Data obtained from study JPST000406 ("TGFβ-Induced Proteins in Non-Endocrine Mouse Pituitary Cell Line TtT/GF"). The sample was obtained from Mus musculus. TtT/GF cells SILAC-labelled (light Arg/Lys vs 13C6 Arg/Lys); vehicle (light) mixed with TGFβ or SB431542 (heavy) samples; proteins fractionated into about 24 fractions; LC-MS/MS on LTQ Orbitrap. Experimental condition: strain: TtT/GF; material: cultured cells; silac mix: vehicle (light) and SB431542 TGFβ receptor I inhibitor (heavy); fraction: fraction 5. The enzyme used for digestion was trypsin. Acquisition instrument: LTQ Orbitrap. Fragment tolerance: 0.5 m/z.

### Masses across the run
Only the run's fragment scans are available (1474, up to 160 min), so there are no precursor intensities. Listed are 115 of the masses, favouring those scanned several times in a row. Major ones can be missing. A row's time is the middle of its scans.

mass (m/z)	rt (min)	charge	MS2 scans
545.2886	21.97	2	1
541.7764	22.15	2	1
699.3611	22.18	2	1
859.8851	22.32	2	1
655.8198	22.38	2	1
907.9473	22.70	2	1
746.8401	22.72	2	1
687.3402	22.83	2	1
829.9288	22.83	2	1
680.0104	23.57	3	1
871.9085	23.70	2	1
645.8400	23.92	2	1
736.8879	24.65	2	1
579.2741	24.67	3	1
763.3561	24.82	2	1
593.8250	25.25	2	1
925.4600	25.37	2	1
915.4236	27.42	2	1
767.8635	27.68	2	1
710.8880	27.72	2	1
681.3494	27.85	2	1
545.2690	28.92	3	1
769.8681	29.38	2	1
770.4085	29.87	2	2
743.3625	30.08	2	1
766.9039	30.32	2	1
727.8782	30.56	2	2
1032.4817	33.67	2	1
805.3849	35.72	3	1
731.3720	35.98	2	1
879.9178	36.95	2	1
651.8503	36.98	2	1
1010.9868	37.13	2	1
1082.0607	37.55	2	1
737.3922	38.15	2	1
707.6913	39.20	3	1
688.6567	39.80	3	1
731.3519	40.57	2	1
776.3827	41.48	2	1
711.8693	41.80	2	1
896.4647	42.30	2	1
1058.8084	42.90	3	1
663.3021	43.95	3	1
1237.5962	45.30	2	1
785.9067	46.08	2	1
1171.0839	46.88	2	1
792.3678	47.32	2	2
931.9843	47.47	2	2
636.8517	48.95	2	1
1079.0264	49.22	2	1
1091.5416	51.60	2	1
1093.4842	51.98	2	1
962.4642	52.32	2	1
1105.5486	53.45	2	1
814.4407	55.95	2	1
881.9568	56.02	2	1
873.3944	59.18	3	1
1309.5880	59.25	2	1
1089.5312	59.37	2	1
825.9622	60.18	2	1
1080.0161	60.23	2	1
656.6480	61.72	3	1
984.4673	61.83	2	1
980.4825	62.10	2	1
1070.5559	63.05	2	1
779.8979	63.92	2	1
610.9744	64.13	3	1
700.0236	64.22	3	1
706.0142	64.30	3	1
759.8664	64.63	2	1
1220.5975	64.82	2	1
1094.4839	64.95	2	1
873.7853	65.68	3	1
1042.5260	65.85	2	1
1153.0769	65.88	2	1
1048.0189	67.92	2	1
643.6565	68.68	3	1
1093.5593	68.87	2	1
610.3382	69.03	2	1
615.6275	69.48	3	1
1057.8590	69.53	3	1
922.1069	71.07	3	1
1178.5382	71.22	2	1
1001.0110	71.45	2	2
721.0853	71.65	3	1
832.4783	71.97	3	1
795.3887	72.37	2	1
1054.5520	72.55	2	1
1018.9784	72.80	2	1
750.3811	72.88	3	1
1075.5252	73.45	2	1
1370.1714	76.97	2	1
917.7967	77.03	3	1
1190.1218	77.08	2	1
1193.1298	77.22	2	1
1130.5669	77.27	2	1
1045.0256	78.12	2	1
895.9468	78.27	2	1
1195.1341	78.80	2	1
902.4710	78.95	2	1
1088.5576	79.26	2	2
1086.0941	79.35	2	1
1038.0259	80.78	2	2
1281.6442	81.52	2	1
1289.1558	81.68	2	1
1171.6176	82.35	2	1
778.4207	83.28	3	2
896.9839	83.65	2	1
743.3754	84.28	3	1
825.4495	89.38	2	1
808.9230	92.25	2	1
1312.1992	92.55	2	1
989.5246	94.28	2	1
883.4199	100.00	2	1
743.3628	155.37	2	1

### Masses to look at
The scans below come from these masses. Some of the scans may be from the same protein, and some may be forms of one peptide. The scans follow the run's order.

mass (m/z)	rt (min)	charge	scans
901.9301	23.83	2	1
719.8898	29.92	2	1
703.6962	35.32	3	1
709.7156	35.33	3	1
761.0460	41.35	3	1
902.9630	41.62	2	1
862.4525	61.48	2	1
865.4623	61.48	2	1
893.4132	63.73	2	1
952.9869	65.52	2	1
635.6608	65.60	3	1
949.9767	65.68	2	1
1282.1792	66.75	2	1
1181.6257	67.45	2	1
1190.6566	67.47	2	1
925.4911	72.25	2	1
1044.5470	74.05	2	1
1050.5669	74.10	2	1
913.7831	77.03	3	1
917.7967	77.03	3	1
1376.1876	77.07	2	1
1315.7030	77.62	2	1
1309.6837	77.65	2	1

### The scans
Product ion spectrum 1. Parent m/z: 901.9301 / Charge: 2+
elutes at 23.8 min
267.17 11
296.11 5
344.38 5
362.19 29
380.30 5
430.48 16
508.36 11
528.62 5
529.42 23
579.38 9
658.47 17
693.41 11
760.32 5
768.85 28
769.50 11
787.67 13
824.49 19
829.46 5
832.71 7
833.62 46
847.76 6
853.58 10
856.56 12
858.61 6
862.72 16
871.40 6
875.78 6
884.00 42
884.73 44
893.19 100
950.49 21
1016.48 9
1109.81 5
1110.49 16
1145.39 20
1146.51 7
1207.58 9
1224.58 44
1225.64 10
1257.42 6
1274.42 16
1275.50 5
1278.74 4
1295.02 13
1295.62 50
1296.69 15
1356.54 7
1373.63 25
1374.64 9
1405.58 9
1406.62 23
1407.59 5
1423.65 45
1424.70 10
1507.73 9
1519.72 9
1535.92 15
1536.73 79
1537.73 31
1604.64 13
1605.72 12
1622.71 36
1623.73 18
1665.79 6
Peak annotations: y2 +DR(+6.02) (296.11), y4 +VK(+6.02) (529.42), y5 +E (658.47), y7 +YE (950.49), y8 +C(+57.02) (1110.49), y9 +N (1224.58), y10 +A (1295.62), y11 +Q (1423.65), y12 +L (1536.73), y12++ (768.85), y13 +E (1665.79), y13++ (833.62), b2 +HE (267.17), b3 +L (380.30), b4 +Q (508.36), b5 +A (579.38), b6 +N (693.41), b8 +C(+57.02)Y (1016.48), b9 +E (1145.39), b10 +E (1274.42), b11 +V (1373.63), b12 +K(+6.02) (1507.73), b13 +D (1622.71), y9-NH3 (1207.58), y11-H2O (1405.58), y11-NH3 (1406.62), y12-NH3 (1519.72), y13-H2O++ (824.49), b3-H2O (362.19), b10-NH3 (1257.42), b11-NH3 (1356.54), b13-H2O (1604.64), prec-H2O++ (893.19), b9 isotope (1146.51), y9 isotope (1225.64), b10 isotope (1275.50), y10 isotope (1296.69), b11 isotope (1374.64), y11-NH3 isotope (1407.59), y11 isotope (1424.70), y12 isotope (1537.73), b13 isotope (1623.73)
Call: HELQANC(+57.02)YEEVK(+6.02)DR(+6.02) (confidence 99%)
Source protein: Cofilin-1 (Cfl1, P18760)

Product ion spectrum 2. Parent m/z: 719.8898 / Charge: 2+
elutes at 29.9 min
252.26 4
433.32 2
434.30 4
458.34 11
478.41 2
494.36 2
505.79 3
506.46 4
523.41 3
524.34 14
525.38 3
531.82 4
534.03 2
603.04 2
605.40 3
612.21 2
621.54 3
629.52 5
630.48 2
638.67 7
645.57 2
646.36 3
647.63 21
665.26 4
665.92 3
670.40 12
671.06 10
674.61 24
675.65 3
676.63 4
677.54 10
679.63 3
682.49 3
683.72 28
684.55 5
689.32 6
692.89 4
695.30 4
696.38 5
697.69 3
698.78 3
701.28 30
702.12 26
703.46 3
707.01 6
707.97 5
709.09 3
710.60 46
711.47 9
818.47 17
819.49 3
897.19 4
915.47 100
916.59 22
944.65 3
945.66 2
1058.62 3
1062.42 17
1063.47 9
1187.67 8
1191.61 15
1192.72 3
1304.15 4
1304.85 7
Peak annotations: y2 +AR(+6.02) (252.26), y7 (818.47), y8 +P (915.47), y8++ (458.34), y9 +F (1062.42), y9++ (531.82), y10 +E (1191.61), b4 (524.34), b5 +P (621.54), b9 (1058.62), b10 +E (1187.67), y6-H2O (703.46), b4-H2O (506.46), prec-H2O++ (710.60), b4 isotope (525.38), y7 isotope (819.49), y8 isotope (916.59), y9 isotope (1063.47), y10 isotope (1192.72)
Call: K(+6.02)IEFPPPNEEAR(+6.02) (confidence 99%)
Source protein: 26S proteasome regulatory subunit 8 (Psmc5, P62196)

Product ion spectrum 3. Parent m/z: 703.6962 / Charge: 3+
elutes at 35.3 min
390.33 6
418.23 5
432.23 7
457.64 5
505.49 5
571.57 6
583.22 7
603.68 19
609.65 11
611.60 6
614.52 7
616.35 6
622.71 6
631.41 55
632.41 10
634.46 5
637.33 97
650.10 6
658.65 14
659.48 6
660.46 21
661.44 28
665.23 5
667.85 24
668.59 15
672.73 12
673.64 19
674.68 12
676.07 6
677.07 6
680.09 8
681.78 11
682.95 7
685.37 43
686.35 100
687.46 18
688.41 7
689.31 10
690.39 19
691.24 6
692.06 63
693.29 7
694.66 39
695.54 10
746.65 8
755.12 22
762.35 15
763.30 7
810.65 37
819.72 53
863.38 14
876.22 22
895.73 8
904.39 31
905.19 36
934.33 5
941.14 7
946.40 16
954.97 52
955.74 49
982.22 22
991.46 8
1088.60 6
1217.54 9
Peak annotations: y3 +KDK (390.33), y5 +ED (634.46), y7 +GA (762.35), y8 +T (863.38), y8++ (432.23), y9 +A (934.33), y12 +PVS (1217.54), y12++ (609.65), y13++ +K (673.64), y14++ +Y (755.12), y15++ +E (819.72), y16++ +I (876.22), y17++ +G (904.39), y17+++ (603.68), y18++ +T (954.97), y18+++ (637.33), b10 (1088.60), b19++ (982.22), y5-H2O (616.35), b6-H2O (583.22), y7 isotope (763.30)
Call: SLTGIEYKPVSATGAEDKDK (confidence 99%)
Source protein: Bifunctional glutamate/proline--tRNA ligase (Eprs1, Q8CGC7)

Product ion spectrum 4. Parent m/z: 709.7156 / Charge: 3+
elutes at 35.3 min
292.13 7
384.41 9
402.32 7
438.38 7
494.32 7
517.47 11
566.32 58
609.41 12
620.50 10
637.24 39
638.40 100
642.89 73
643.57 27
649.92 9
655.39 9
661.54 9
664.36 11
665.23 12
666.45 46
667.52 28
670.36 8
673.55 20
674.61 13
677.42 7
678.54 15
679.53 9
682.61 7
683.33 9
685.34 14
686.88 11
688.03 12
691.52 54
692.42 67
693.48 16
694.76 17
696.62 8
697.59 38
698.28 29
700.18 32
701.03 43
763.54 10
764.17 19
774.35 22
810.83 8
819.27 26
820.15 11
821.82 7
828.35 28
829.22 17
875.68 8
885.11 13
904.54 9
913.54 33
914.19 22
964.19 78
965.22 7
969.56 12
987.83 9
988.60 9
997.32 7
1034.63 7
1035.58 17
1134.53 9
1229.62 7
Against scan 3, this peptide measures about 18.06 Da heavier. Moved by the same mass, divided by the ion's charge: scan 3's y13++ to 682.61, y15++ to 828.35, y16++ to 885.11, y17++ to 913.54, y18++ to 964.19.
Peak annotations: y3 +K(+6.02)DK(+6.02) (402.32), y7 (774.35), y8 +T (875.68), y8++ (438.38), y12 (1229.62), y13++ +K(+6.02) (682.61), y15++ +EY (828.35), y16++ +I (885.11), y17++ +G (913.54), y18++ +T (964.19), b13++ (677.42), y13-H2O++ (673.55), y10++ or y4 (517.47), y14++ or b7 (764.17)
Call: SLTGIEYK(+6.02)PVSATGAEDK(+6.02)DK(+6.02) (confidence 99%)
Source protein: Bifunctional glutamate/proline--tRNA ligase (Eprs1, Q8CGC7)

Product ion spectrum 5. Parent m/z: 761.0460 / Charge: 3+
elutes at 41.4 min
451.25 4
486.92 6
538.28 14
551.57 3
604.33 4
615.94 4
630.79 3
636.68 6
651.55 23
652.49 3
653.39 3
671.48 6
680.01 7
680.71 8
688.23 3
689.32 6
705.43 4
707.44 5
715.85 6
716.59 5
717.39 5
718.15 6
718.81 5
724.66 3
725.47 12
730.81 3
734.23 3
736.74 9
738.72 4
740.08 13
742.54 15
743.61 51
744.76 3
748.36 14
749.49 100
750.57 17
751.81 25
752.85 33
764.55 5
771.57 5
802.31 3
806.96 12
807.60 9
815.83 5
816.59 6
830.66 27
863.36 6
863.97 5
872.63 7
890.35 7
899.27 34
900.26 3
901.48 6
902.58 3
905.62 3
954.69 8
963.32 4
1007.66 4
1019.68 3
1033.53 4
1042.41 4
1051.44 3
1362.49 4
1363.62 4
Peak annotations: y4 (538.28), y5 +L (651.55), y6 +L (764.55), y7 +H (901.48), y11++ (680.71), y12++ +A (715.85), y14++ +TQ (830.66), y15++ +H (899.27), y17++ +LQ (1019.68), b9 (1051.44), b14++ (815.83), b15++ +L (872.63), b5-H2O (604.33), b6-H2O (705.43), b14-H2O++ (806.96), y8-H2O or y16-NH3++ (954.69), y5 isotope (652.49), y7 isotope (902.58)
Call: ENLQHTQAEEEAHLLTQQR(+6.02) (confidence 99%)
Source protein: Serine/threonine-protein kinase TAO3 (Taok3, Q8BYC6)

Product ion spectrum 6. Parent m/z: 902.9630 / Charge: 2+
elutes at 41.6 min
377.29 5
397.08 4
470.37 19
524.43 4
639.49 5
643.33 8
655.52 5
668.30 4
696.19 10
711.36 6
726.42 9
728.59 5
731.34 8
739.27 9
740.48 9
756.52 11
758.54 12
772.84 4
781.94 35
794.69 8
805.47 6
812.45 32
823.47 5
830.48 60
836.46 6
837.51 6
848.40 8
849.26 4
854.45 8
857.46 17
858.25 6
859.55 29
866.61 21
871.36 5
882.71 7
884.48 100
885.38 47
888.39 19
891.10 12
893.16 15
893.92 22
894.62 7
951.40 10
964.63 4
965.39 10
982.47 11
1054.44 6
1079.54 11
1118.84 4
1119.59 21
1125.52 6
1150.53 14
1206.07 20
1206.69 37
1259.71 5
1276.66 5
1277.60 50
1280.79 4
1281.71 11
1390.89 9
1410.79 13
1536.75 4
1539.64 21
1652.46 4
Peak annotations: y4 (524.43), y5 +M (655.52), y6 +A (726.42), y7 +Q (854.45), y8 +Q (982.47), y9 +H (1119.59), y10 +S (1206.69), y11 +A (1277.60), y11++ (639.49), y12 +I (1390.89), y12++ (696.19), y13++ +A (731.34), y14++ +T (781.94), b8 (823.47), b9 +Q (951.40), b10 +Q (1079.54), b11 +A (1150.53), b12 +M (1281.71), b13 +E (1410.79), b14 +E (1539.64), y3-H2O (377.29), y7-H2O (836.46), y8-NH3 (965.39), y11-H2O (1259.71), y14-H2O++ (772.84), b4-H2O (397.08), b7-H2O (668.30), b8-H2O (805.47), prec-H2O++ (893.92)
Call: LETAIASHQQAMEELK(+6.02) (confidence 99%)
Source protein: CAP-Gly domain-containing linker protein 1 (Clip1, Q922J3)

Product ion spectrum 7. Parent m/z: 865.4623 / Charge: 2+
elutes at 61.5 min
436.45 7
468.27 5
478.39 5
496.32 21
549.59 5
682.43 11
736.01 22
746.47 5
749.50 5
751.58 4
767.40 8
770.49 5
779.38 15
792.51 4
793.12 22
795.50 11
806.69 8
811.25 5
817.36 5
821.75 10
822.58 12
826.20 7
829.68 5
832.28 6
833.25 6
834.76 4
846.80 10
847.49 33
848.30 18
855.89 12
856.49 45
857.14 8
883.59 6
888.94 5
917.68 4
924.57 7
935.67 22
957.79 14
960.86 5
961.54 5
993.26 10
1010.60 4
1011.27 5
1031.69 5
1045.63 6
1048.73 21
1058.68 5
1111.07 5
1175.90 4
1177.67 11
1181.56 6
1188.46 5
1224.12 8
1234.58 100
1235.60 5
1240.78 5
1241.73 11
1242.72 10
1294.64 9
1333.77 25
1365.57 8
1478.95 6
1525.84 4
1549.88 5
Peak annotations: y4 (436.45), y5 +L (549.59), y7 +QE (806.69), y8 +E (935.67), y9 +I (1048.73), y10 +E (1177.67), y11 +G (1234.58), y12 +V (1333.77), y13++ +H (736.01), y14++ +S (779.38), b5 (496.32), b7 +GE (682.43), b8 +I (795.50), b9 +E (924.57), b11 +QE (1181.56), b12 +L (1294.64), b13 +A (1365.57), b14 +L (1478.95), b15 +A (1549.88), y8-H2O (917.68), y9-NH3 (1031.69), b5-H2O (478.39), a8 (767.40), prec-H2O++ (856.49), y11 isotope (1235.60)
Call: ATSHVGEIEQELALAR(+6.02) (confidence 99%)
Source protein: CAP-Gly domain-containing linker protein 1 (Clip1, Q922J3)

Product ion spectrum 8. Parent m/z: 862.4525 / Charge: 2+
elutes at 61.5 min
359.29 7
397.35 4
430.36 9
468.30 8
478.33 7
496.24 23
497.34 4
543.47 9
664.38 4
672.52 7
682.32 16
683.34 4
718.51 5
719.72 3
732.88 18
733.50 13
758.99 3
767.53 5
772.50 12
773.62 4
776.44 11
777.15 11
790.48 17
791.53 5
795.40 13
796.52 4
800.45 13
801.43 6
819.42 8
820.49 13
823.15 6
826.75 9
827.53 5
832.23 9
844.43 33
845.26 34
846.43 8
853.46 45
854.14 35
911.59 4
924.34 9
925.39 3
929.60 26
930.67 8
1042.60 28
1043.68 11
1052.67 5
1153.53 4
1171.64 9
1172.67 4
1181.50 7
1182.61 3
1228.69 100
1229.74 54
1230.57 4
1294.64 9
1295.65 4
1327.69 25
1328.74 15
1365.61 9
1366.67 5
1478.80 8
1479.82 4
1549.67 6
Relative to scan 7, the neutral mass is about 6.02 Da lighter. The peaks in common include that scan's b7, b8, b9, b11, b12, b13, b14 and b15. Moved by the same mass: that scan's y4 to 430.36, y5 to 543.47, y7 to 800.45, y8 to 929.60, y9 to 1042.60.
Peak annotations: y3 +LAR (359.29), y4 +A (430.36), y5 +L (543.47), y6 +E (672.52), y7 +Q (800.45), y8 +E (929.60), y9 +I (1042.60), y10 +E (1171.64), y11 +G (1228.69), y12 +V (1327.69), y13++ +H (732.88), y14++ +S (776.44), b5 (496.24), b7 +GE (682.32), b8 +I (795.40), b9 +E (924.34), b11 +QE (1181.50), b12 +L (1294.64), b13 +A (1365.61), b14 +L (1478.80), b15 +A (1549.67), y8-H2O (911.59), b5-H2O (478.33), a5 (468.30), prec-H2O++ (853.46), b5 isotope (497.34), b7 isotope (683.34), b8 isotope (796.52), y7 isotope (801.43), b9 isotope (925.39), y8 isotope (930.67), y9 isotope (1043.68), y10 isotope (1172.67), b11 isotope (1182.61), y11 isotope (1229.74), b12 isotope (1295.65), y12 isotope (1328.74), b13 isotope (1366.67), b14 isotope (1479.82)
Call: ATSHVGEIEQELALAR (confidence 99%)
Source protein: CAP-Gly domain-containing linker protein 1 (Clip1, Q922J3)

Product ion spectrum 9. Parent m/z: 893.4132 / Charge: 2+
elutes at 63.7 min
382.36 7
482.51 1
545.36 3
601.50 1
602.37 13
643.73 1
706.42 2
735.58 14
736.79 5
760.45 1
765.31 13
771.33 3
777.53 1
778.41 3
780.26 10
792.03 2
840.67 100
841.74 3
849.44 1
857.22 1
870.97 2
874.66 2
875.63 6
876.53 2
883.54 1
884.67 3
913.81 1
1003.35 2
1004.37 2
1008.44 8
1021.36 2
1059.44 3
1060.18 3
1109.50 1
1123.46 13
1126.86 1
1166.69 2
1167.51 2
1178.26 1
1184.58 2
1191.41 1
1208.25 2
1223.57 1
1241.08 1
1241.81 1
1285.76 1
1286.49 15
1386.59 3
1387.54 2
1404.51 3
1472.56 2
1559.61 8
Peak annotations: y3 +SNR(+6.02) (382.36), y4 +Y (545.36), y5 +G (602.37), y6 +Y (765.31), y8 +NE (1008.44), y9 +D (1123.46), y10 +Y (1286.49), y11 +W (1472.56), y12 +S (1559.61), y12++ (780.26), b6 (778.41), b8 +NE (1021.36), b9 +Y (1184.58), b11 +GY (1404.51), y12-H2O++ (771.33), b8-NH3 (1004.37), b10-H2O (1223.57), b11-H2O (1386.59)
Call: LISWYDNEYGYSNR(+6.02) (confidence 99%)
Source protein: Glyceraldehyde-3-phosphate dehydrogenase (Gapdh, P16858)

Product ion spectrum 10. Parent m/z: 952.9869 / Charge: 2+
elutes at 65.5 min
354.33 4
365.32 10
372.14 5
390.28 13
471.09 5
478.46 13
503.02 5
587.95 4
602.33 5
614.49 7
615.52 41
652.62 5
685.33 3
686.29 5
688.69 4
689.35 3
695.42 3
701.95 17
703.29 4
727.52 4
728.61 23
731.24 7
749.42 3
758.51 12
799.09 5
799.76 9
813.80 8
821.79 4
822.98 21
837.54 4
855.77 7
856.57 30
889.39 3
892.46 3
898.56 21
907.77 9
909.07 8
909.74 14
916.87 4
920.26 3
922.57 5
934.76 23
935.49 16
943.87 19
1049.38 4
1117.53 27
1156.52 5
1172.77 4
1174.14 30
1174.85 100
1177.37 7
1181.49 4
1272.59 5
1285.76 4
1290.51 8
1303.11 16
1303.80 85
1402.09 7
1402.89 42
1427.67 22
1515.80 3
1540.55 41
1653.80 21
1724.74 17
Peak annotations: y3 +LAR(+6.02) (365.32), y4 +I (478.46), y5 +H (615.52), y6 +L (728.61), y7 +A (799.76), y8 +G (856.57), y10 +C(+57.02)T (1117.53), y11 +G (1174.85), y11++ (587.95), y12 +E (1303.80), y12++ (652.62), y13 +V (1402.89), y13++ (701.95), y14 +I (1515.80), y14++ (758.51), y15++ +E (822.98), b3 +MEE (390.28), b5 +IV (602.33), b6 +E (731.24), b9 +GC(+57.02)T (1049.38), b12 +GAL (1290.51), b13 +H (1427.67), b14 +I (1540.55), b15 +L (1653.80), b16 +A (1724.74), y12-H2O (1285.76), b3-H2O (372.14), b12-H2O (1272.59), a6 (703.29), prec-H2O++ (943.87)
Call: MEEIVEGC(+57.02)TGALHILAR(+6.02) (confidence 99%)
Source protein: Catenin beta-1 (Ctnnb1, Q02248) (or a close relative)

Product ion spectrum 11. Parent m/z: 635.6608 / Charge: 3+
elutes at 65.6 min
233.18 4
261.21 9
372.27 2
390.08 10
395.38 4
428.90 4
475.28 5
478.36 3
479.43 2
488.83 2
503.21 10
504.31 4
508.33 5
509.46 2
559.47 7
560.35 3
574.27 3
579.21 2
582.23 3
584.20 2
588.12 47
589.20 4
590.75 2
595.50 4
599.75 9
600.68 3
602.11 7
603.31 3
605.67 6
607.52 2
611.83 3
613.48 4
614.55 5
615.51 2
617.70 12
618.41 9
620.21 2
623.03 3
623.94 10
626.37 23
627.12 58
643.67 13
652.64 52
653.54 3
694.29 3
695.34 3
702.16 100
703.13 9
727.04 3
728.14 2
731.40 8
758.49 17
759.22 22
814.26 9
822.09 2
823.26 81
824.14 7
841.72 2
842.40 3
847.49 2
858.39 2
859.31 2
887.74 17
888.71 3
Same neutral mass as scan 10, in a different charge state and at about the same time. Shared peaks include that scan's b3, b6, y4, y11++, y12++, y13++, y14++ and y15++.
Peak annotations: y4 (478.36), y8++ (428.90), y10++ +C(+57.02)T (559.47), y11++ +G (588.12), y12++ +E (652.64), y13++ +V (702.16), y14++ +I (758.49), y15++ +E (823.26), y16++ +E (887.74), b2 +ME (261.21), b3 +E (390.08), b4 +I (503.21), b6 +VE (731.40), a2 (233.18), b4 isotope (504.31)
Call: MEEIVEGC(+57.02)TGALHILAR(+6.02) (confidence 99%)
Source protein: Catenin beta-1 (Ctnnb1, Q02248) (or a close relative)

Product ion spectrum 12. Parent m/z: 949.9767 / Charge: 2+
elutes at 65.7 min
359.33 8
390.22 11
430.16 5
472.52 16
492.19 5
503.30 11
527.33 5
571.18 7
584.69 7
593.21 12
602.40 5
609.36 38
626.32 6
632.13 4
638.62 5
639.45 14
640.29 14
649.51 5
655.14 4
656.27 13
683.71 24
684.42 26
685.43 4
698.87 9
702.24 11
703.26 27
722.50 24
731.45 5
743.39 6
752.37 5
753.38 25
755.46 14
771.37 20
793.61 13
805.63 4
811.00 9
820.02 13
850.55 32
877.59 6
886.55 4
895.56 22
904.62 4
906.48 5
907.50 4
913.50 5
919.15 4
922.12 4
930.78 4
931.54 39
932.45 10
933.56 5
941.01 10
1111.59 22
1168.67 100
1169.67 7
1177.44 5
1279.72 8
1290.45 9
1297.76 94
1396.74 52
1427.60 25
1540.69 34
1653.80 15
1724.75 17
Compared with scan 10, the neutral mass is about 6.02 Da lighter. Shared peaks include that scan's b3, b5, b6, b12, b13, b14, b15 and b16. Shifted by that mass: that scan's y3 to 359.33, y4 to 472.52, y5 to 609.36, y6 to 722.50, y7 to 793.61.
Peak annotations: y3 +LAR (359.33), y4 +I (472.52), y5 +H (609.36), y6 +L (722.50), y7 +A (793.61), y8 +G (850.55), y10 +C(+57.02)T (1111.59), y11 +G (1168.67), y12 +E (1297.76), y12++ (649.51), y13 +V (1396.74), y13++ (698.87), y14++ +I (755.46), y15++ +E (820.02), b3 +MEE (390.22), b4 +I (503.30), b5 +V (602.40), b6 +E (731.45), b11 (1177.44), b12 +L (1290.45), b13 +H (1427.60), b14 +I (1540.69), b15 +L (1653.80), b16 +A (1724.75), y12-H2O (1279.72), y12-H2O++ (640.29), y15-H2O++ (811.00), a6 (703.26), prec-H2O++ (941.01), y11 isotope (1169.67)
Call: MEEIVEGC(+57.02)TGALHILAR (confidence 99%)
Source protein: Catenin beta-1 (Ctnnb1, Q02248) (or a close relative)

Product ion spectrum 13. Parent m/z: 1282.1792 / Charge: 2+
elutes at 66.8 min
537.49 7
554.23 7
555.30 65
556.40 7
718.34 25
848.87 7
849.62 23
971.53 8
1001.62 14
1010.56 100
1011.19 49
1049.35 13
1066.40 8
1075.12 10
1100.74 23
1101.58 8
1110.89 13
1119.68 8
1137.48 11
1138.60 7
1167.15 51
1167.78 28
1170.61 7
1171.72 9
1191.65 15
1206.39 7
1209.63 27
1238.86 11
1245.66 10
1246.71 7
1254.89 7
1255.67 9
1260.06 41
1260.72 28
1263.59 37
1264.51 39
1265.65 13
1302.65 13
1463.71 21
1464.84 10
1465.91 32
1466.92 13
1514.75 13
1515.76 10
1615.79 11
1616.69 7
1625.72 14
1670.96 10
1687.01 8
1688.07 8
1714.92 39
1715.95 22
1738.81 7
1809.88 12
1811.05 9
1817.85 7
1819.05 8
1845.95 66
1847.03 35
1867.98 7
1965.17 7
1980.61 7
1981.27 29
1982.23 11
Peak annotations: y5 (555.30), y6 +Y (718.34), y11 (1265.65), y13 +PT (1463.71), y14 +R(+6.02) (1625.72), y15 +I (1738.81), y16 +A (1809.88), y18++ +PI (1010.56), y19++ +E (1075.12), y20++ +A (1110.89), y21++ +L (1167.15), b10 (1100.74), b14 (1514.75), b15 +T (1615.79), b16 +V (1714.92), b17 +M (1845.95), b21++ (1170.61), y18-H2O++ (1001.62), y5 isotope (556.40), y13 isotope (1464.84), b14 isotope (1515.76), b15 isotope (1616.69), b16 isotope (1715.95), y16 isotope (1811.05), b17 isotope (1847.03)
Call: TELAEPIAIR(+6.02)PTSETVMYPAYAK(+6.02) (confidence 99%)
Source protein: Bifunctional glutamate/proline--tRNA ligase (Eprs1, Q8CGC7)

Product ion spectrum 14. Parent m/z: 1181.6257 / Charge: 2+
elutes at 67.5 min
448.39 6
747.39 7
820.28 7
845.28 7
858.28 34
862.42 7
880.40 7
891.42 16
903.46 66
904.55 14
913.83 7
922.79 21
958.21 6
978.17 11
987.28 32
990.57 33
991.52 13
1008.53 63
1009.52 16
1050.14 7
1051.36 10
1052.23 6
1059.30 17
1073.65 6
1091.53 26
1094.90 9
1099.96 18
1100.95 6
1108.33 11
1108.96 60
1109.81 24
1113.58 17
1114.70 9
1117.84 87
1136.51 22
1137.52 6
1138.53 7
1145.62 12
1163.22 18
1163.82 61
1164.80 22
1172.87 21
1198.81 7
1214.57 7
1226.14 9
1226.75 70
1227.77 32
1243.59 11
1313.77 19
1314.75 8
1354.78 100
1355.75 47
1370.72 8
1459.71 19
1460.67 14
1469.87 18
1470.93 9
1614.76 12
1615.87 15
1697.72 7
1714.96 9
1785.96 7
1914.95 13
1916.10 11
Peak annotations: y4 (448.39), y9 (1008.53), y10 +K (1136.51), y13 +PLL (1459.71), y14 +R (1615.87), y15 +V (1714.96), y15++ (858.28), y16++ +E (922.79), y17++ +E (987.28), y19++ +LE (1108.33), b6 (747.39), b7 +R (903.46), b9 +PL (1113.58), b10 +L (1226.75), b11 +K (1354.78), b13 +PY (1614.76), b15 +GN (1785.96), b16 +E (1914.95), b16++ (958.21), b18++ +MA (1059.30), y17-H2O++ (978.17), a10 (1198.81), prec-H2O++ (1172.87), b7 isotope (904.55), y9 isotope (1009.52), b9 isotope (1114.70), y10 isotope (1137.52), b10 isotope (1227.77), b11 isotope (1355.75), y13 isotope (1460.67), b16 isotope (1916.10)
Call: FLEEEVRPLLKPYGNEMAVK (confidence 99%)
Source protein: Adenylosuccinate lyase (Adsl, P54822)

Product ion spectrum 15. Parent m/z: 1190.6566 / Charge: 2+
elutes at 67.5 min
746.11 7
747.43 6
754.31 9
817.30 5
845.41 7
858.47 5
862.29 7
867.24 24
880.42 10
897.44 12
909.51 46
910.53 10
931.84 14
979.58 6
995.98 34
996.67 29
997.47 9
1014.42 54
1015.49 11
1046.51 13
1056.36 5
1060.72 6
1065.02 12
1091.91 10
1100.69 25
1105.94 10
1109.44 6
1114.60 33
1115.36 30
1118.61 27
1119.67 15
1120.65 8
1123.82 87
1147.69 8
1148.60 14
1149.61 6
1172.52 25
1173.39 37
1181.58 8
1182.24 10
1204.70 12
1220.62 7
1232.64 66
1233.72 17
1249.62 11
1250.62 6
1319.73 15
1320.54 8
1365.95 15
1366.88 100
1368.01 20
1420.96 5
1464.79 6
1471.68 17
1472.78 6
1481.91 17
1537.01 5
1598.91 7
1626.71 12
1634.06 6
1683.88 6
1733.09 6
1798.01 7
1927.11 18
Against scan 14, the neutral mass is about 18.06 Da heavier. Shared peaks include that scan's b6. Shifted by that mass, divided by the ion's charge: scan 14's y14 to 1634.06, y15 to 1733.09, y15++ to 867.24, y16++ to 931.84, y17++ to 995.98.
Peak annotations: y7 (754.31), y9 +PY (1014.42), y10 +K(+6.02) (1148.60), y13 +PLL (1471.68), y14 +R(+6.02) (1634.06), y15 +V (1733.09), y15++ (867.24), y16++ +E (931.84), y17++ +E (995.98), y18++ +E (1060.72), b6 (747.43), b7 +R(+6.02) (909.51), b10 +PLL (1232.64), b11 +K(+6.02) (1366.88), b13 +PY (1626.71), b14 +G (1683.88), b15 +N (1798.01), b16 +E (1927.11), b19++ +MAV (1114.60), a10 (1204.70), a13 (1598.91), prec-H2O++ (1181.58), b7 isotope (910.53), y9 isotope (1015.49), y10 isotope (1149.61), b10 isotope (1233.72), b11 isotope (1368.01), y13 isotope (1472.78)
Call: FLEEEVR(+6.02)PLLK(+6.02)PYGNEMAVK(+6.02) (confidence 99%)
Source protein: Adenylosuccinate lyase (Adsl, P54822)

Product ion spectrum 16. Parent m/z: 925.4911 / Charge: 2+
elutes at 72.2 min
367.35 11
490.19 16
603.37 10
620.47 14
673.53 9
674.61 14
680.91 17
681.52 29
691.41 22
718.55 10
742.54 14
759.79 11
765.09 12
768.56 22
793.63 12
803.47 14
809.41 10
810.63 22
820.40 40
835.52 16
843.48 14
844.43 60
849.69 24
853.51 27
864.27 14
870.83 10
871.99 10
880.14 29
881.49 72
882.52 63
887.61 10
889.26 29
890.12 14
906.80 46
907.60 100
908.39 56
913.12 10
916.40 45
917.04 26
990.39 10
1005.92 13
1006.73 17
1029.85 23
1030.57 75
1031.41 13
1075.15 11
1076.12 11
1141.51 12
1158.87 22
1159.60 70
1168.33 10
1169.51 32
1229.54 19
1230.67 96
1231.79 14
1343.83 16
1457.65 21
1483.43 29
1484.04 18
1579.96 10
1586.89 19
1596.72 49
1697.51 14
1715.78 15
Peak annotations: y3 +ITK(+6.02) (367.35), y6 +SQV (681.52), y7 +Y (844.43), y8 +W (1030.57), y9 +E (1159.60), y10 +A (1230.67), y11 +L (1343.83), y12 +N (1457.65), y13 +E (1586.89), y14 +E (1715.78), b5 (620.47), b6 +A (691.41), b7 +E (820.40), b9 +WY (1169.51), b12++ +SQV (742.54), b13 +I (1596.72), b4-NH3 (490.19), b5-NH3 (603.37), b7-NH3 (803.47), a9 or y9-H2O (1141.51), prec-H2O++ (916.40), y8 isotope (1031.41), y10 isotope (1231.79)
Call: K(+6.02)EENLAEWYSQVITK(+6.02) (confidence 99%)
Source protein: Bifunctional glutamate/proline--tRNA ligase (Eprs1, Q8CGC7)

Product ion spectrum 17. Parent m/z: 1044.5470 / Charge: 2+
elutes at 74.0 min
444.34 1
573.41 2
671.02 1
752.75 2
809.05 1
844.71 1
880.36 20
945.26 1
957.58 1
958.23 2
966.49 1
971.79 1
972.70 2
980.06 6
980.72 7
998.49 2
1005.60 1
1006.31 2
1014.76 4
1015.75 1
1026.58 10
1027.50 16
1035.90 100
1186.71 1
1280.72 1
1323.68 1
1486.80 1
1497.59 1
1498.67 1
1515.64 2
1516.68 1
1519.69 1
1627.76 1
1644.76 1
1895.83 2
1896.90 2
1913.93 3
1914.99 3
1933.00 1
Peak annotations: y3 +LRR (444.34), y4 +E (573.41), y14++ (880.36), y16++ +AE (980.06), b9 (998.49), b14 (1644.76), b16 +LR (1913.93), b16-NH3 (1896.90), prec-H2O++ (1035.90), b16 isotope (1914.99)
Call: EAEAAIYHLQLFEELRR (confidence 99%)
Source protein: Pyruvate kinase PKM (Pkm, P52480)

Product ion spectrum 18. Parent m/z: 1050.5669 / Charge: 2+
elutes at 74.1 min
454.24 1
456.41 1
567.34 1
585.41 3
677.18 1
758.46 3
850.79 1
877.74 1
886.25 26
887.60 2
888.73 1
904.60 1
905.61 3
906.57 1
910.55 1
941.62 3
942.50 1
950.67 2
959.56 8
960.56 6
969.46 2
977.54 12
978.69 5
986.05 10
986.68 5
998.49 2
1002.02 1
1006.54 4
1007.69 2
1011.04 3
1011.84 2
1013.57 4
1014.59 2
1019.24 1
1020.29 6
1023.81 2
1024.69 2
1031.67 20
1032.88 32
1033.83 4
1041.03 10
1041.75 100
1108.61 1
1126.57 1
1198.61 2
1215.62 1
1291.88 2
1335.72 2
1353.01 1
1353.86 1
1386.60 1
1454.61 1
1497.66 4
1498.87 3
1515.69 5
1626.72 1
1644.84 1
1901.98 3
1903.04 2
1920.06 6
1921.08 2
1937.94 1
Peak annotations: y14++ (886.25), y16++ +AE (986.05), b13 (1515.69), b16 +ELR(+6.02) (1920.06), y10-NH3 (1335.72), y15-H2O++ (941.62), b13-H2O (1497.66), b16-H2O (1901.98), prec-H2O++ (1041.75), b16 isotope (1921.08)
Call: EAEAAIYHLQLFEELR(+6.02)R(+6.02) (confidence 99%)
Source protein: Pyruvate kinase PKM (Pkm, P52480)

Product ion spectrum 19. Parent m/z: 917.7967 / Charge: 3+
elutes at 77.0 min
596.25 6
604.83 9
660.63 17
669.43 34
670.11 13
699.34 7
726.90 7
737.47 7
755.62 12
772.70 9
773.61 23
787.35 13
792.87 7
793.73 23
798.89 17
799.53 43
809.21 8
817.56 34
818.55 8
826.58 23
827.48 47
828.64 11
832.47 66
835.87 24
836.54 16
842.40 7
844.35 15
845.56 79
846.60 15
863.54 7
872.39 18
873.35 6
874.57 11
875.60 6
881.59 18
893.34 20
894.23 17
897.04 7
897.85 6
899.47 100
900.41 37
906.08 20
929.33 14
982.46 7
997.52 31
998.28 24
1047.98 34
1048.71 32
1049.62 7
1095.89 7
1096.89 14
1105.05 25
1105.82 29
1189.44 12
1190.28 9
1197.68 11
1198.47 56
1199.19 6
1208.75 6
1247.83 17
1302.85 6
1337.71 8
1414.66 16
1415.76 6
Peak annotations: y7 (817.56), y9 +PK(+6.02) (1048.71), y10 +C(+57.02) (1208.75), y10++ (604.83), y11 +E (1337.71), y11++ (669.43), y12++ +D (726.90), y14++ +FA (835.87), y15++ +D (893.34), y16++ +A (929.33), y17++ +H (997.52), y18++ +T (1047.98), y19++ +N (1105.05), y20++ +W (1198.47), y21++ +V (1247.83), y21+++ (832.47), b12 (1414.66), b13++ +E (772.70), y20+++ or y7-H2O (799.53), y7 isotope (818.55), y9 isotope (1049.62), b12 isotope (1415.76)
Call: AWVWNTHADFADEC(+57.02)PK(+6.02)PELLAIR(+6.02) (confidence 99%)
Source protein: Ran-specific GTPase-activating protein (Ranbp1, P34022)

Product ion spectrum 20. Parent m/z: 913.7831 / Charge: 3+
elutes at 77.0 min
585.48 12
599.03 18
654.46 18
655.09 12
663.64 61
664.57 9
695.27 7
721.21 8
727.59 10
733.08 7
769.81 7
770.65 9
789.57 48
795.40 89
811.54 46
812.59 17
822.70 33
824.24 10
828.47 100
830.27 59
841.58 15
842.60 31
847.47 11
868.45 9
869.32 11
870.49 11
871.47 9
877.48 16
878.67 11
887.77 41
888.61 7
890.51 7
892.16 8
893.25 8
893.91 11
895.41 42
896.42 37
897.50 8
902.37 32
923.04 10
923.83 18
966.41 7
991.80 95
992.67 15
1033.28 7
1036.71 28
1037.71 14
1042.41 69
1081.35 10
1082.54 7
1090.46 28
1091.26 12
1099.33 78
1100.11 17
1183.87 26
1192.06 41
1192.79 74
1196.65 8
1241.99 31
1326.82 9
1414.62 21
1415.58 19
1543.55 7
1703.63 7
Against scan 19, the neutral mass is about 12.04 Da lighter. Recurring here: scan 19's b12. Shifted by that mass, divided by the ion's charge: scan 19's y9 to 1036.71, y10 to 1196.65, y10++ to 599.03, y11++ to 663.64, y12++ to 721.21.
Peak annotations: y5 (585.48), y7 +PE (811.54), y9 +PK (1036.71), y10 +C(+57.02) (1196.65), y10++ (599.03), y11++ +E (663.64), y12++ +D (721.21), y14++ +FA (830.27), y15++ +D (887.77), y16++ +A (923.04), y17++ +H (991.80), y18++ +T (1042.41), y18+++ (695.27), y19++ +N (1099.33), y19+++ (733.08), y20++ +W (1192.06), y20+++ (795.40), y21++ +V (1241.99), y21+++ (828.47), y22+++ +W (890.51), b7 (895.41), b8 +A (966.41), b9 +D (1081.35), b12 +FAD (1414.62), b13 +E (1543.55), b14 +C(+57.02) (1703.63), y11-H2O++ (654.46), y18-H2O++ (1033.28), b7-H2O (877.48), b15-H2O++ (892.16), y7 isotope (812.59), b7-H2O isotope (878.67), y9 isotope (1037.71), b9 isotope (1082.54), b12 isotope (1415.58)
Call: AWVWNTHADFADEC(+57.02)PKPELLAIR (confidence 99%)
Source protein: Ran-specific GTPase-activating protein (Ranbp1, P34022)

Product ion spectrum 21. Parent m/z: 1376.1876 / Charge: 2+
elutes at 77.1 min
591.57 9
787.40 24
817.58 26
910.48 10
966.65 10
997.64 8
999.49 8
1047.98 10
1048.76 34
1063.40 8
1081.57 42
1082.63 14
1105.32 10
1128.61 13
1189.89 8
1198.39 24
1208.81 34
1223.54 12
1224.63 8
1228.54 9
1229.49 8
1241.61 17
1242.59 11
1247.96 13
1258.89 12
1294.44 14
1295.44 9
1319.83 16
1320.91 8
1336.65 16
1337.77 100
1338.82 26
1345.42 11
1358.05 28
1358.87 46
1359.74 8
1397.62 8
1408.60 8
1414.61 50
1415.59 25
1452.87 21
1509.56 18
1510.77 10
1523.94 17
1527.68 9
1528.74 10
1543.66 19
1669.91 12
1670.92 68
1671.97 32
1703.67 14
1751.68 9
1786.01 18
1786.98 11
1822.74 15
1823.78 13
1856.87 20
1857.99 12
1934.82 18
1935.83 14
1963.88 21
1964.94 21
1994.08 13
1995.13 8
Same neutral mass as scan 19, at another charge and at about the same time. The peaks in common include scan 19's y7, y9, y10, y11, y17++, y19++, y20++ and y21++.
Peak annotations: y5 (591.57), y7 +PE (817.58), y9 +PK(+6.02) (1048.76), y10 +C(+57.02) (1208.81), y11 +E (1337.77), y12 +D (1452.87), y13 +A (1523.94), y14 +F (1670.92), y15 +D (1786.01), y16 +A (1856.87), y17 +H (1994.08), y17++ (997.64), y19++ +NT (1105.32), y20++ +W (1198.39), y21++ +V (1247.96), b8 (966.65), b9 +D (1081.57), b10 +F (1228.54), b12 +AD (1414.61), b13 +E (1543.66), b14 +C(+57.02) (1703.67), b16 +PK(+6.02) (1934.82), y11-H2O (1319.83), b12-NH3 (1397.62), b9 isotope (1082.63), b10 isotope (1229.49), y11-H2O isotope (1320.91), y11 isotope (1338.82), b12 isotope (1415.59), y14 isotope (1671.97), y15 isotope (1786.98), y16 isotope (1857.99), b16 isotope (1935.83), y17 isotope (1995.13)
Call: AWVWNTHADFADEC(+57.02)PK(+6.02)PELLAIR(+6.02) (confidence 99%)
Source protein: Ran-specific GTPase-activating protein (Ranbp1, P34022)

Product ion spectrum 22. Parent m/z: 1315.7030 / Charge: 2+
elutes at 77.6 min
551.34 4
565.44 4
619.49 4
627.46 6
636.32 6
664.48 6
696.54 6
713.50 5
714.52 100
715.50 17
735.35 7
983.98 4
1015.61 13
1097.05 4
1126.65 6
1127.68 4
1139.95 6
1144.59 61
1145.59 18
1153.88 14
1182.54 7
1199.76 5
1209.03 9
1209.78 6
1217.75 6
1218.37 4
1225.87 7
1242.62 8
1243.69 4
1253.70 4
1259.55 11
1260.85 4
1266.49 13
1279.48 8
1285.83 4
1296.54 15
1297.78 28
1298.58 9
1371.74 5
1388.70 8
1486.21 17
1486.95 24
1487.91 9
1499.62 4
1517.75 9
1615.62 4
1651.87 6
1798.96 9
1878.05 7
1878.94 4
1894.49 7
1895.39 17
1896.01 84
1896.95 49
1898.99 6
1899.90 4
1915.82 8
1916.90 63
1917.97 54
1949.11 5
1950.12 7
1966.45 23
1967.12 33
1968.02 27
Peak annotations: y5 (627.46), y6 +S (714.52), y8 +WD (1015.61), y9 +E (1144.59), y10 +D (1259.55), y11 +E (1388.70), y12 +E (1517.75), y13 +K(+6.02) (1651.87), y14 +F (1798.96), y15 +P (1896.01), y16 +A (1967.12), y16++ (983.98), y18++ +LI (1097.05), y19++ +L (1153.88), y20++ +Q (1217.75), y21++ +P (1266.49), b5 (551.34), b6 +I (664.48), b13 (1486.95), b16 +EWD (1916.90), y6-H2O (696.54), y9-H2O (1126.65), y10-NH3 (1242.62), y15-H2O (1878.05), y16-H2O (1949.11), y16-NH3 (1950.12), b16-H2O (1898.99), y6 isotope (715.50), y9 isotope (1145.59), y10-NH3 isotope (1243.69), b13 isotope (1487.91), y15 isotope (1896.95), b16-H2O isotope (1899.90), b16 isotope (1917.97), y16 isotope (1968.02)
Call: VPQLLIAPFK(+6.02)EEDEWDSPHIVR(+6.02) (confidence 99%)
Source protein: Prolyl 4-hydroxylase subunit alpha-2 (P4ha2, Q60716)

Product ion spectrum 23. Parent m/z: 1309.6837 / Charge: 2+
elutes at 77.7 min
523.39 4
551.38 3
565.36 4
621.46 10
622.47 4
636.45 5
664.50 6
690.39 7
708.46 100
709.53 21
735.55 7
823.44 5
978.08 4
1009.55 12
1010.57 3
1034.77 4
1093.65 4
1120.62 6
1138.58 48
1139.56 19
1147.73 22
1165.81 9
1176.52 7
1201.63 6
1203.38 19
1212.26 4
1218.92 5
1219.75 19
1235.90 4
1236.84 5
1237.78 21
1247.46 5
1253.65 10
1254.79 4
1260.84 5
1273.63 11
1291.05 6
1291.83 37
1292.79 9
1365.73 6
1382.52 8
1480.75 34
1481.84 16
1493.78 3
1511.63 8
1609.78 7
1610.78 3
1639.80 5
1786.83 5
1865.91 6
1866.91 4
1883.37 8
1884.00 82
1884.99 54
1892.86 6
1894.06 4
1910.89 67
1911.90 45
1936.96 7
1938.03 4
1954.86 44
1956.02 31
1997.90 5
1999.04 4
Compared with scan 22, the neutral mass is about 12.04 Da lighter. Shared peaks include scan 22's b5 and b6. Moved by the same mass, divided by the ion's charge: that scan's y13 to 1639.80, y14 to 1786.83, y15 to 1884.00, y16 to 1954.86, y16++ to 978.08.
Peak annotations: y5 (621.46), y6 +S (708.46), y7 +D (823.44), y8 +W (1009.55), y9 +E (1138.58), y10 +D (1253.65), y11 +E (1382.52), y12 +E (1511.63), y13 +K (1639.80), y14 +F (1786.83), y15 +P (1884.00), y16 +A (1954.86), y16++ (978.08), y17++ +I (1034.77), y19++ +LL (1147.73), b5 (551.38), b6 +I (664.50), b7 +A (735.55), b11 (1236.84), b13 +ED (1480.75), b14 +E (1609.78), b16 +WD (1910.89), b17 +S (1997.90), y6-H2O (690.39), y9-H2O (1120.62), y12-H2O (1493.78), y15-H2O (1865.91), y16-H2O (1936.96), b11-H2O (1218.92), b11-NH3 (1219.75), b16-H2O (1892.86), a5 (523.39), a6 (636.45), y5 isotope (622.47), y6 isotope (709.53), y8 isotope (1010.57), y9 isotope (1139.56), y10 isotope (1254.79), b13 isotope (1481.84), b14 isotope (1610.78), y15 isotope (1884.99), b16 isotope (1911.90), y16 isotope (1956.02), b17 isotope (1999.04)
Call: VPQLLIAPFKEEDEWDSPHIVR (confidence 99%)
Source protein: Prolyl 4-hydroxylase subunit alpha-2 (P4ha2, Q60716)

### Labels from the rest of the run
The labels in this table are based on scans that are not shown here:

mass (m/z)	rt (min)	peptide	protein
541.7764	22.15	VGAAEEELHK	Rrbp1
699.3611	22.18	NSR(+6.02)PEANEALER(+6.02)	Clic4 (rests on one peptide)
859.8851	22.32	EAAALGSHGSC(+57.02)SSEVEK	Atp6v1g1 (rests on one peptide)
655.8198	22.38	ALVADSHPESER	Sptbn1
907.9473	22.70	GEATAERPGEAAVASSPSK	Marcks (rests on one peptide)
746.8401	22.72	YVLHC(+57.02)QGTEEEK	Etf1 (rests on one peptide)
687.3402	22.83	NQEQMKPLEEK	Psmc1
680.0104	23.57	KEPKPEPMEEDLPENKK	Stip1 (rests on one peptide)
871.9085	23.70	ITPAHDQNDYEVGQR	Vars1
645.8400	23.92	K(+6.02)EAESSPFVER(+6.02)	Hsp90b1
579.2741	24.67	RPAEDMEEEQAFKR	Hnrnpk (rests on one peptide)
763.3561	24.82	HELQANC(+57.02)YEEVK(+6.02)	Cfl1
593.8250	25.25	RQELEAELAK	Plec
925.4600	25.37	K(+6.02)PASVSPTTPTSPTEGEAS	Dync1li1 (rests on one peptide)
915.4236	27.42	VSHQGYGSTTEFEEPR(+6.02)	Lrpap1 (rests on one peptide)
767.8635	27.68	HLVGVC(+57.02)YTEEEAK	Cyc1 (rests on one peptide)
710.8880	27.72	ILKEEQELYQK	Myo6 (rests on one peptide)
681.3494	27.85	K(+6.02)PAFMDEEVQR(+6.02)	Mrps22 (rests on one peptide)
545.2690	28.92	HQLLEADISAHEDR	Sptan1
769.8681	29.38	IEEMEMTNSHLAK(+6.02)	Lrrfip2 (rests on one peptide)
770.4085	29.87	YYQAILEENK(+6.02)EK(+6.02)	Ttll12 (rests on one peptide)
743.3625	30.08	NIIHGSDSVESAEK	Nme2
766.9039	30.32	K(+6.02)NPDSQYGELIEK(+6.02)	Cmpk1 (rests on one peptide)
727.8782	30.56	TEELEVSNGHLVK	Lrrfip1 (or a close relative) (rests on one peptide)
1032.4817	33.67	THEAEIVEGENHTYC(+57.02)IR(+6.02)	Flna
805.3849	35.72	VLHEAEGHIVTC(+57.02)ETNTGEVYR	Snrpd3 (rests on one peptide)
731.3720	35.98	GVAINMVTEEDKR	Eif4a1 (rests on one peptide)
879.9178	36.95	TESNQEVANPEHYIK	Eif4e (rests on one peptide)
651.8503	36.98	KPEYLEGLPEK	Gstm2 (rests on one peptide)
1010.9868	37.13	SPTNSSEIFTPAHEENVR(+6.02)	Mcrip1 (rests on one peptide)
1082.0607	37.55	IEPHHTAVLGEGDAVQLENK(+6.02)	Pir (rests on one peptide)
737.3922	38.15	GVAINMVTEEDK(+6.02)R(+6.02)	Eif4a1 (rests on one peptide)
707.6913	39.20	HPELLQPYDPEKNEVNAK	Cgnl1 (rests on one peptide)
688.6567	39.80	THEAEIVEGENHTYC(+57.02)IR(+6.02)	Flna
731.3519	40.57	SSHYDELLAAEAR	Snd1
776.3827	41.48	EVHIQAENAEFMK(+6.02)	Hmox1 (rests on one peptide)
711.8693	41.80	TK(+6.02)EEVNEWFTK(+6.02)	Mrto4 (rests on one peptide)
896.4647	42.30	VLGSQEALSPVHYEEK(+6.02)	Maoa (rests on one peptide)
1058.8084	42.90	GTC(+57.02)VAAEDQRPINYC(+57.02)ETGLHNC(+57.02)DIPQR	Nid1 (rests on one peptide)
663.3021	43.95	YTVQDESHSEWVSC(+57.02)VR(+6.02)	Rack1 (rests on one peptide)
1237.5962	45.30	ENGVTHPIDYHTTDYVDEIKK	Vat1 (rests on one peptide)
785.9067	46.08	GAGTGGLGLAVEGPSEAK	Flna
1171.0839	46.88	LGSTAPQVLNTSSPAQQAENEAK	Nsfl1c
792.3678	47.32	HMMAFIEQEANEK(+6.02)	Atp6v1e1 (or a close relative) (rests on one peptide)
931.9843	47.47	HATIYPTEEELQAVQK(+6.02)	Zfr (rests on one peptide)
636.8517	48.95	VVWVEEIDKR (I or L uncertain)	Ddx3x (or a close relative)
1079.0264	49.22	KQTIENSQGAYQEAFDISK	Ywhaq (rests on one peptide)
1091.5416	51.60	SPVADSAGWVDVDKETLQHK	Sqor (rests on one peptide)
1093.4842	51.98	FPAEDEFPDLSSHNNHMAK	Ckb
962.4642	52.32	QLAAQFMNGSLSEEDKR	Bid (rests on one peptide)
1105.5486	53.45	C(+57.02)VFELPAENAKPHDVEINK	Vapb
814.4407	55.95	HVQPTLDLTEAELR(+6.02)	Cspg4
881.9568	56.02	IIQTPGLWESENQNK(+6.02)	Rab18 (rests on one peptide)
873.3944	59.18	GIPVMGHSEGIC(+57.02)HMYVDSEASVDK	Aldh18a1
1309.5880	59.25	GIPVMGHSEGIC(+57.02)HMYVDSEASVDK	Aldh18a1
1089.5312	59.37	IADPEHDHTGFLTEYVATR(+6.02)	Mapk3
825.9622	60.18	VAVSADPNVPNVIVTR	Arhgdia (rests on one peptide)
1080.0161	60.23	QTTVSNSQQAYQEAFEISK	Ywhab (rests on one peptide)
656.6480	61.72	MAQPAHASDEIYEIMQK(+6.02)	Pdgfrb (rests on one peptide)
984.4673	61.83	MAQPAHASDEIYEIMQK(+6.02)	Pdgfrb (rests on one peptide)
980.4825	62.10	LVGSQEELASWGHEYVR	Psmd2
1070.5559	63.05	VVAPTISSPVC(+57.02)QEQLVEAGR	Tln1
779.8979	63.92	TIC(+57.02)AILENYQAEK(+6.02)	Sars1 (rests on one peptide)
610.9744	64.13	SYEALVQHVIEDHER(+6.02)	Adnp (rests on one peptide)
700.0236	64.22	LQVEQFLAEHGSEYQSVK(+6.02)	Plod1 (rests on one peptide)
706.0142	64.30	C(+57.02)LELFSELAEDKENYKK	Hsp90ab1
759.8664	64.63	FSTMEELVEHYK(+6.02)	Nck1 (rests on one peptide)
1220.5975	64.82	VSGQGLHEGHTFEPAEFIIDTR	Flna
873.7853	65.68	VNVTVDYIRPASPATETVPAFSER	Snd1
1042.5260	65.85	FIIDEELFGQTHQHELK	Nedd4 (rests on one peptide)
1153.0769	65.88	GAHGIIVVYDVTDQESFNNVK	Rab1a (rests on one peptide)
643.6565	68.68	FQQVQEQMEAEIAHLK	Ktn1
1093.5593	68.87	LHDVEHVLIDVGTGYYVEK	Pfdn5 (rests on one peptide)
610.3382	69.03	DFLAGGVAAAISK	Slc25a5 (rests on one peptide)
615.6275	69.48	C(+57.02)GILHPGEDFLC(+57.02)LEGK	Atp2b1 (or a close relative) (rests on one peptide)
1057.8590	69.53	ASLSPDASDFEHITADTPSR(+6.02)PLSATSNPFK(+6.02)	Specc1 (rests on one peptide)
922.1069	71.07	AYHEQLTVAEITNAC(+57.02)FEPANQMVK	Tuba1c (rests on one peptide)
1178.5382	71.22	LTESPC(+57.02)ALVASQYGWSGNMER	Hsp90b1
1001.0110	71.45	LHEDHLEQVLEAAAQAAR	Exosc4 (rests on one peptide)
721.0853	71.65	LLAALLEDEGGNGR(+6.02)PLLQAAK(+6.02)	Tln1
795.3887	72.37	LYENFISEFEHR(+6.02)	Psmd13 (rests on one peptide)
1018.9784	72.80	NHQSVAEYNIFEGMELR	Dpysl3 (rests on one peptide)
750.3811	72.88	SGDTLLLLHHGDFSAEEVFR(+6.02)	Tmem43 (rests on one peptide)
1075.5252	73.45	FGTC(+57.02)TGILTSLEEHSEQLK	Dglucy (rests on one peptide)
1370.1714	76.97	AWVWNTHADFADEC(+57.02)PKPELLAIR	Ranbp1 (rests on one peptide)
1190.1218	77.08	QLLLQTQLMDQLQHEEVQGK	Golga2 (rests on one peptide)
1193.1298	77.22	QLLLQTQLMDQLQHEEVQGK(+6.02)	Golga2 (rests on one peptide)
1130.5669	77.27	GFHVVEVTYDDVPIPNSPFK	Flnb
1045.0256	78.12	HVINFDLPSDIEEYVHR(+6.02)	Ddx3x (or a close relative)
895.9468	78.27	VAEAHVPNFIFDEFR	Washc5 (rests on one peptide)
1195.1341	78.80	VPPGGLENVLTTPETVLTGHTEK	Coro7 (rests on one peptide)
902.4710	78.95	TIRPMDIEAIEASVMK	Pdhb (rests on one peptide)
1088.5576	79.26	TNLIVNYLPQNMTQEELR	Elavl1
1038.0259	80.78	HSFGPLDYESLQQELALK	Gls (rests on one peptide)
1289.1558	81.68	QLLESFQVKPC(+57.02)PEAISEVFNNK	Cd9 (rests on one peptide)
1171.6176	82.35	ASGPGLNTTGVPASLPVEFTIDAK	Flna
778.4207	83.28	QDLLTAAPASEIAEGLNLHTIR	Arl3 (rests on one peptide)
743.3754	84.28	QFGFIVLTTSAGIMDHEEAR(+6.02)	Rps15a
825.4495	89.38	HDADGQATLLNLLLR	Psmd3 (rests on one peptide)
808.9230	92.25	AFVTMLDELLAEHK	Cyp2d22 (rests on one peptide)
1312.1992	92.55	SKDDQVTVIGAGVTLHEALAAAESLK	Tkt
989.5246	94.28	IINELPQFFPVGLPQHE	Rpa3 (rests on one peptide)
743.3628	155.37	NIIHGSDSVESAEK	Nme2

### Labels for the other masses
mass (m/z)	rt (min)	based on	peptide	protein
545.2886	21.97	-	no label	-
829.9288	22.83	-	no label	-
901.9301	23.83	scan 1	HELQANC(+57.02)YEEVK(+6.02)DR(+6.02)	Cfl1
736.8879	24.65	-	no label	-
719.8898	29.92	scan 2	K(+6.02)IEFPPPNEEAR(+6.02)	Psmc5
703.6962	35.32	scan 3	SLTGIEYKPVSATGAEDKDK	Eprs1
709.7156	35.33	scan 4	SLTGIEYK(+6.02)PVSATGAEDK(+6.02)DK(+6.02)	Eprs1
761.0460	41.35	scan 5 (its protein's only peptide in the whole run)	ENLQHTQAEEEAHLLTQQR(+6.02)	Taok3 (rests on one peptide)
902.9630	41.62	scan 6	LETAIASHQQAMEELK(+6.02)	Clip1
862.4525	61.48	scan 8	ATSHVGEIEQELALAR	Clip1
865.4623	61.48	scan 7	ATSHVGEIEQELALAR(+6.02)	Clip1
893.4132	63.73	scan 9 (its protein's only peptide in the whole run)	LISWYDNEYGYSNR(+6.02)	Gapdh (rests on one peptide)
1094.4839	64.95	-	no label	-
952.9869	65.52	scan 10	MEEIVEGC(+57.02)TGALHILAR(+6.02)	Ctnnb1 (or a close relative)
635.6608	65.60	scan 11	MEEIVEGC(+57.02)TGALHILAR(+6.02)	Ctnnb1 (or a close relative)
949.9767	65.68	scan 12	MEEIVEGC(+57.02)TGALHILAR	Ctnnb1 (or a close relative)
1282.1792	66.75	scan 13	TELAEPIAIR(+6.02)PTSETVMYPAYAK(+6.02)	Eprs1
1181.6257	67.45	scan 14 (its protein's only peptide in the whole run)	FLEEEVRPLLKPYGNEMAVK	Adsl (rests on one peptide)
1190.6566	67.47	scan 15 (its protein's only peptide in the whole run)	FLEEEVR(+6.02)PLLK(+6.02)PYGNEMAVK(+6.02)	Adsl (rests on one peptide)
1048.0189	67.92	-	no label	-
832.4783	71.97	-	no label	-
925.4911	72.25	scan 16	K(+6.02)EENLAEWYSQVITK(+6.02)	Eprs1
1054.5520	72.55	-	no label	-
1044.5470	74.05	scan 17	EAEAAIYHLQLFEELRR	Pkm
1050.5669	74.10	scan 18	EAEAAIYHLQLFEELR(+6.02)R(+6.02)	Pkm
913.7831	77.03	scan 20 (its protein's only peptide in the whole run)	AWVWNTHADFADEC(+57.02)PKPELLAIR	Ranbp1 (rests on one peptide)
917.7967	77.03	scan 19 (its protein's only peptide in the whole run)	AWVWNTHADFADEC(+57.02)PK(+6.02)PELLAIR(+6.02)	Ranbp1 (rests on one peptide)
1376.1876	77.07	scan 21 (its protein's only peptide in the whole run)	AWVWNTHADFADEC(+57.02)PK(+6.02)PELLAIR(+6.02)	Ranbp1 (rests on one peptide)
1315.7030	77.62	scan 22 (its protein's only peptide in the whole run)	VPQLLIAPFK(+6.02)EEDEWDSPHIVR(+6.02)	P4ha2 (rests on one peptide)
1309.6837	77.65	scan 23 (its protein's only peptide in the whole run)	VPQLLIAPFKEEDEWDSPHIVR	P4ha2 (rests on one peptide)
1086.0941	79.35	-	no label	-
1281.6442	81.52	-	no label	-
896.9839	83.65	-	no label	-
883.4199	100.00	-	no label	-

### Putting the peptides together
- Scans 3, 4, 13 and 16: 3 peptides of Bifunctional glutamate/proline--tRNA ligase (Eprs1, Q8CGC7). These scans cover residues 944-963, 1020-1034 and 1110-1132 of its 1512 residues.
- Scans 6, 7 and 8: 2 peptides of CAP-Gly domain-containing linker protein 1 (Clip1, Q922J3). These scans cover residues 380-395 and 580-595 of its 1391 residues.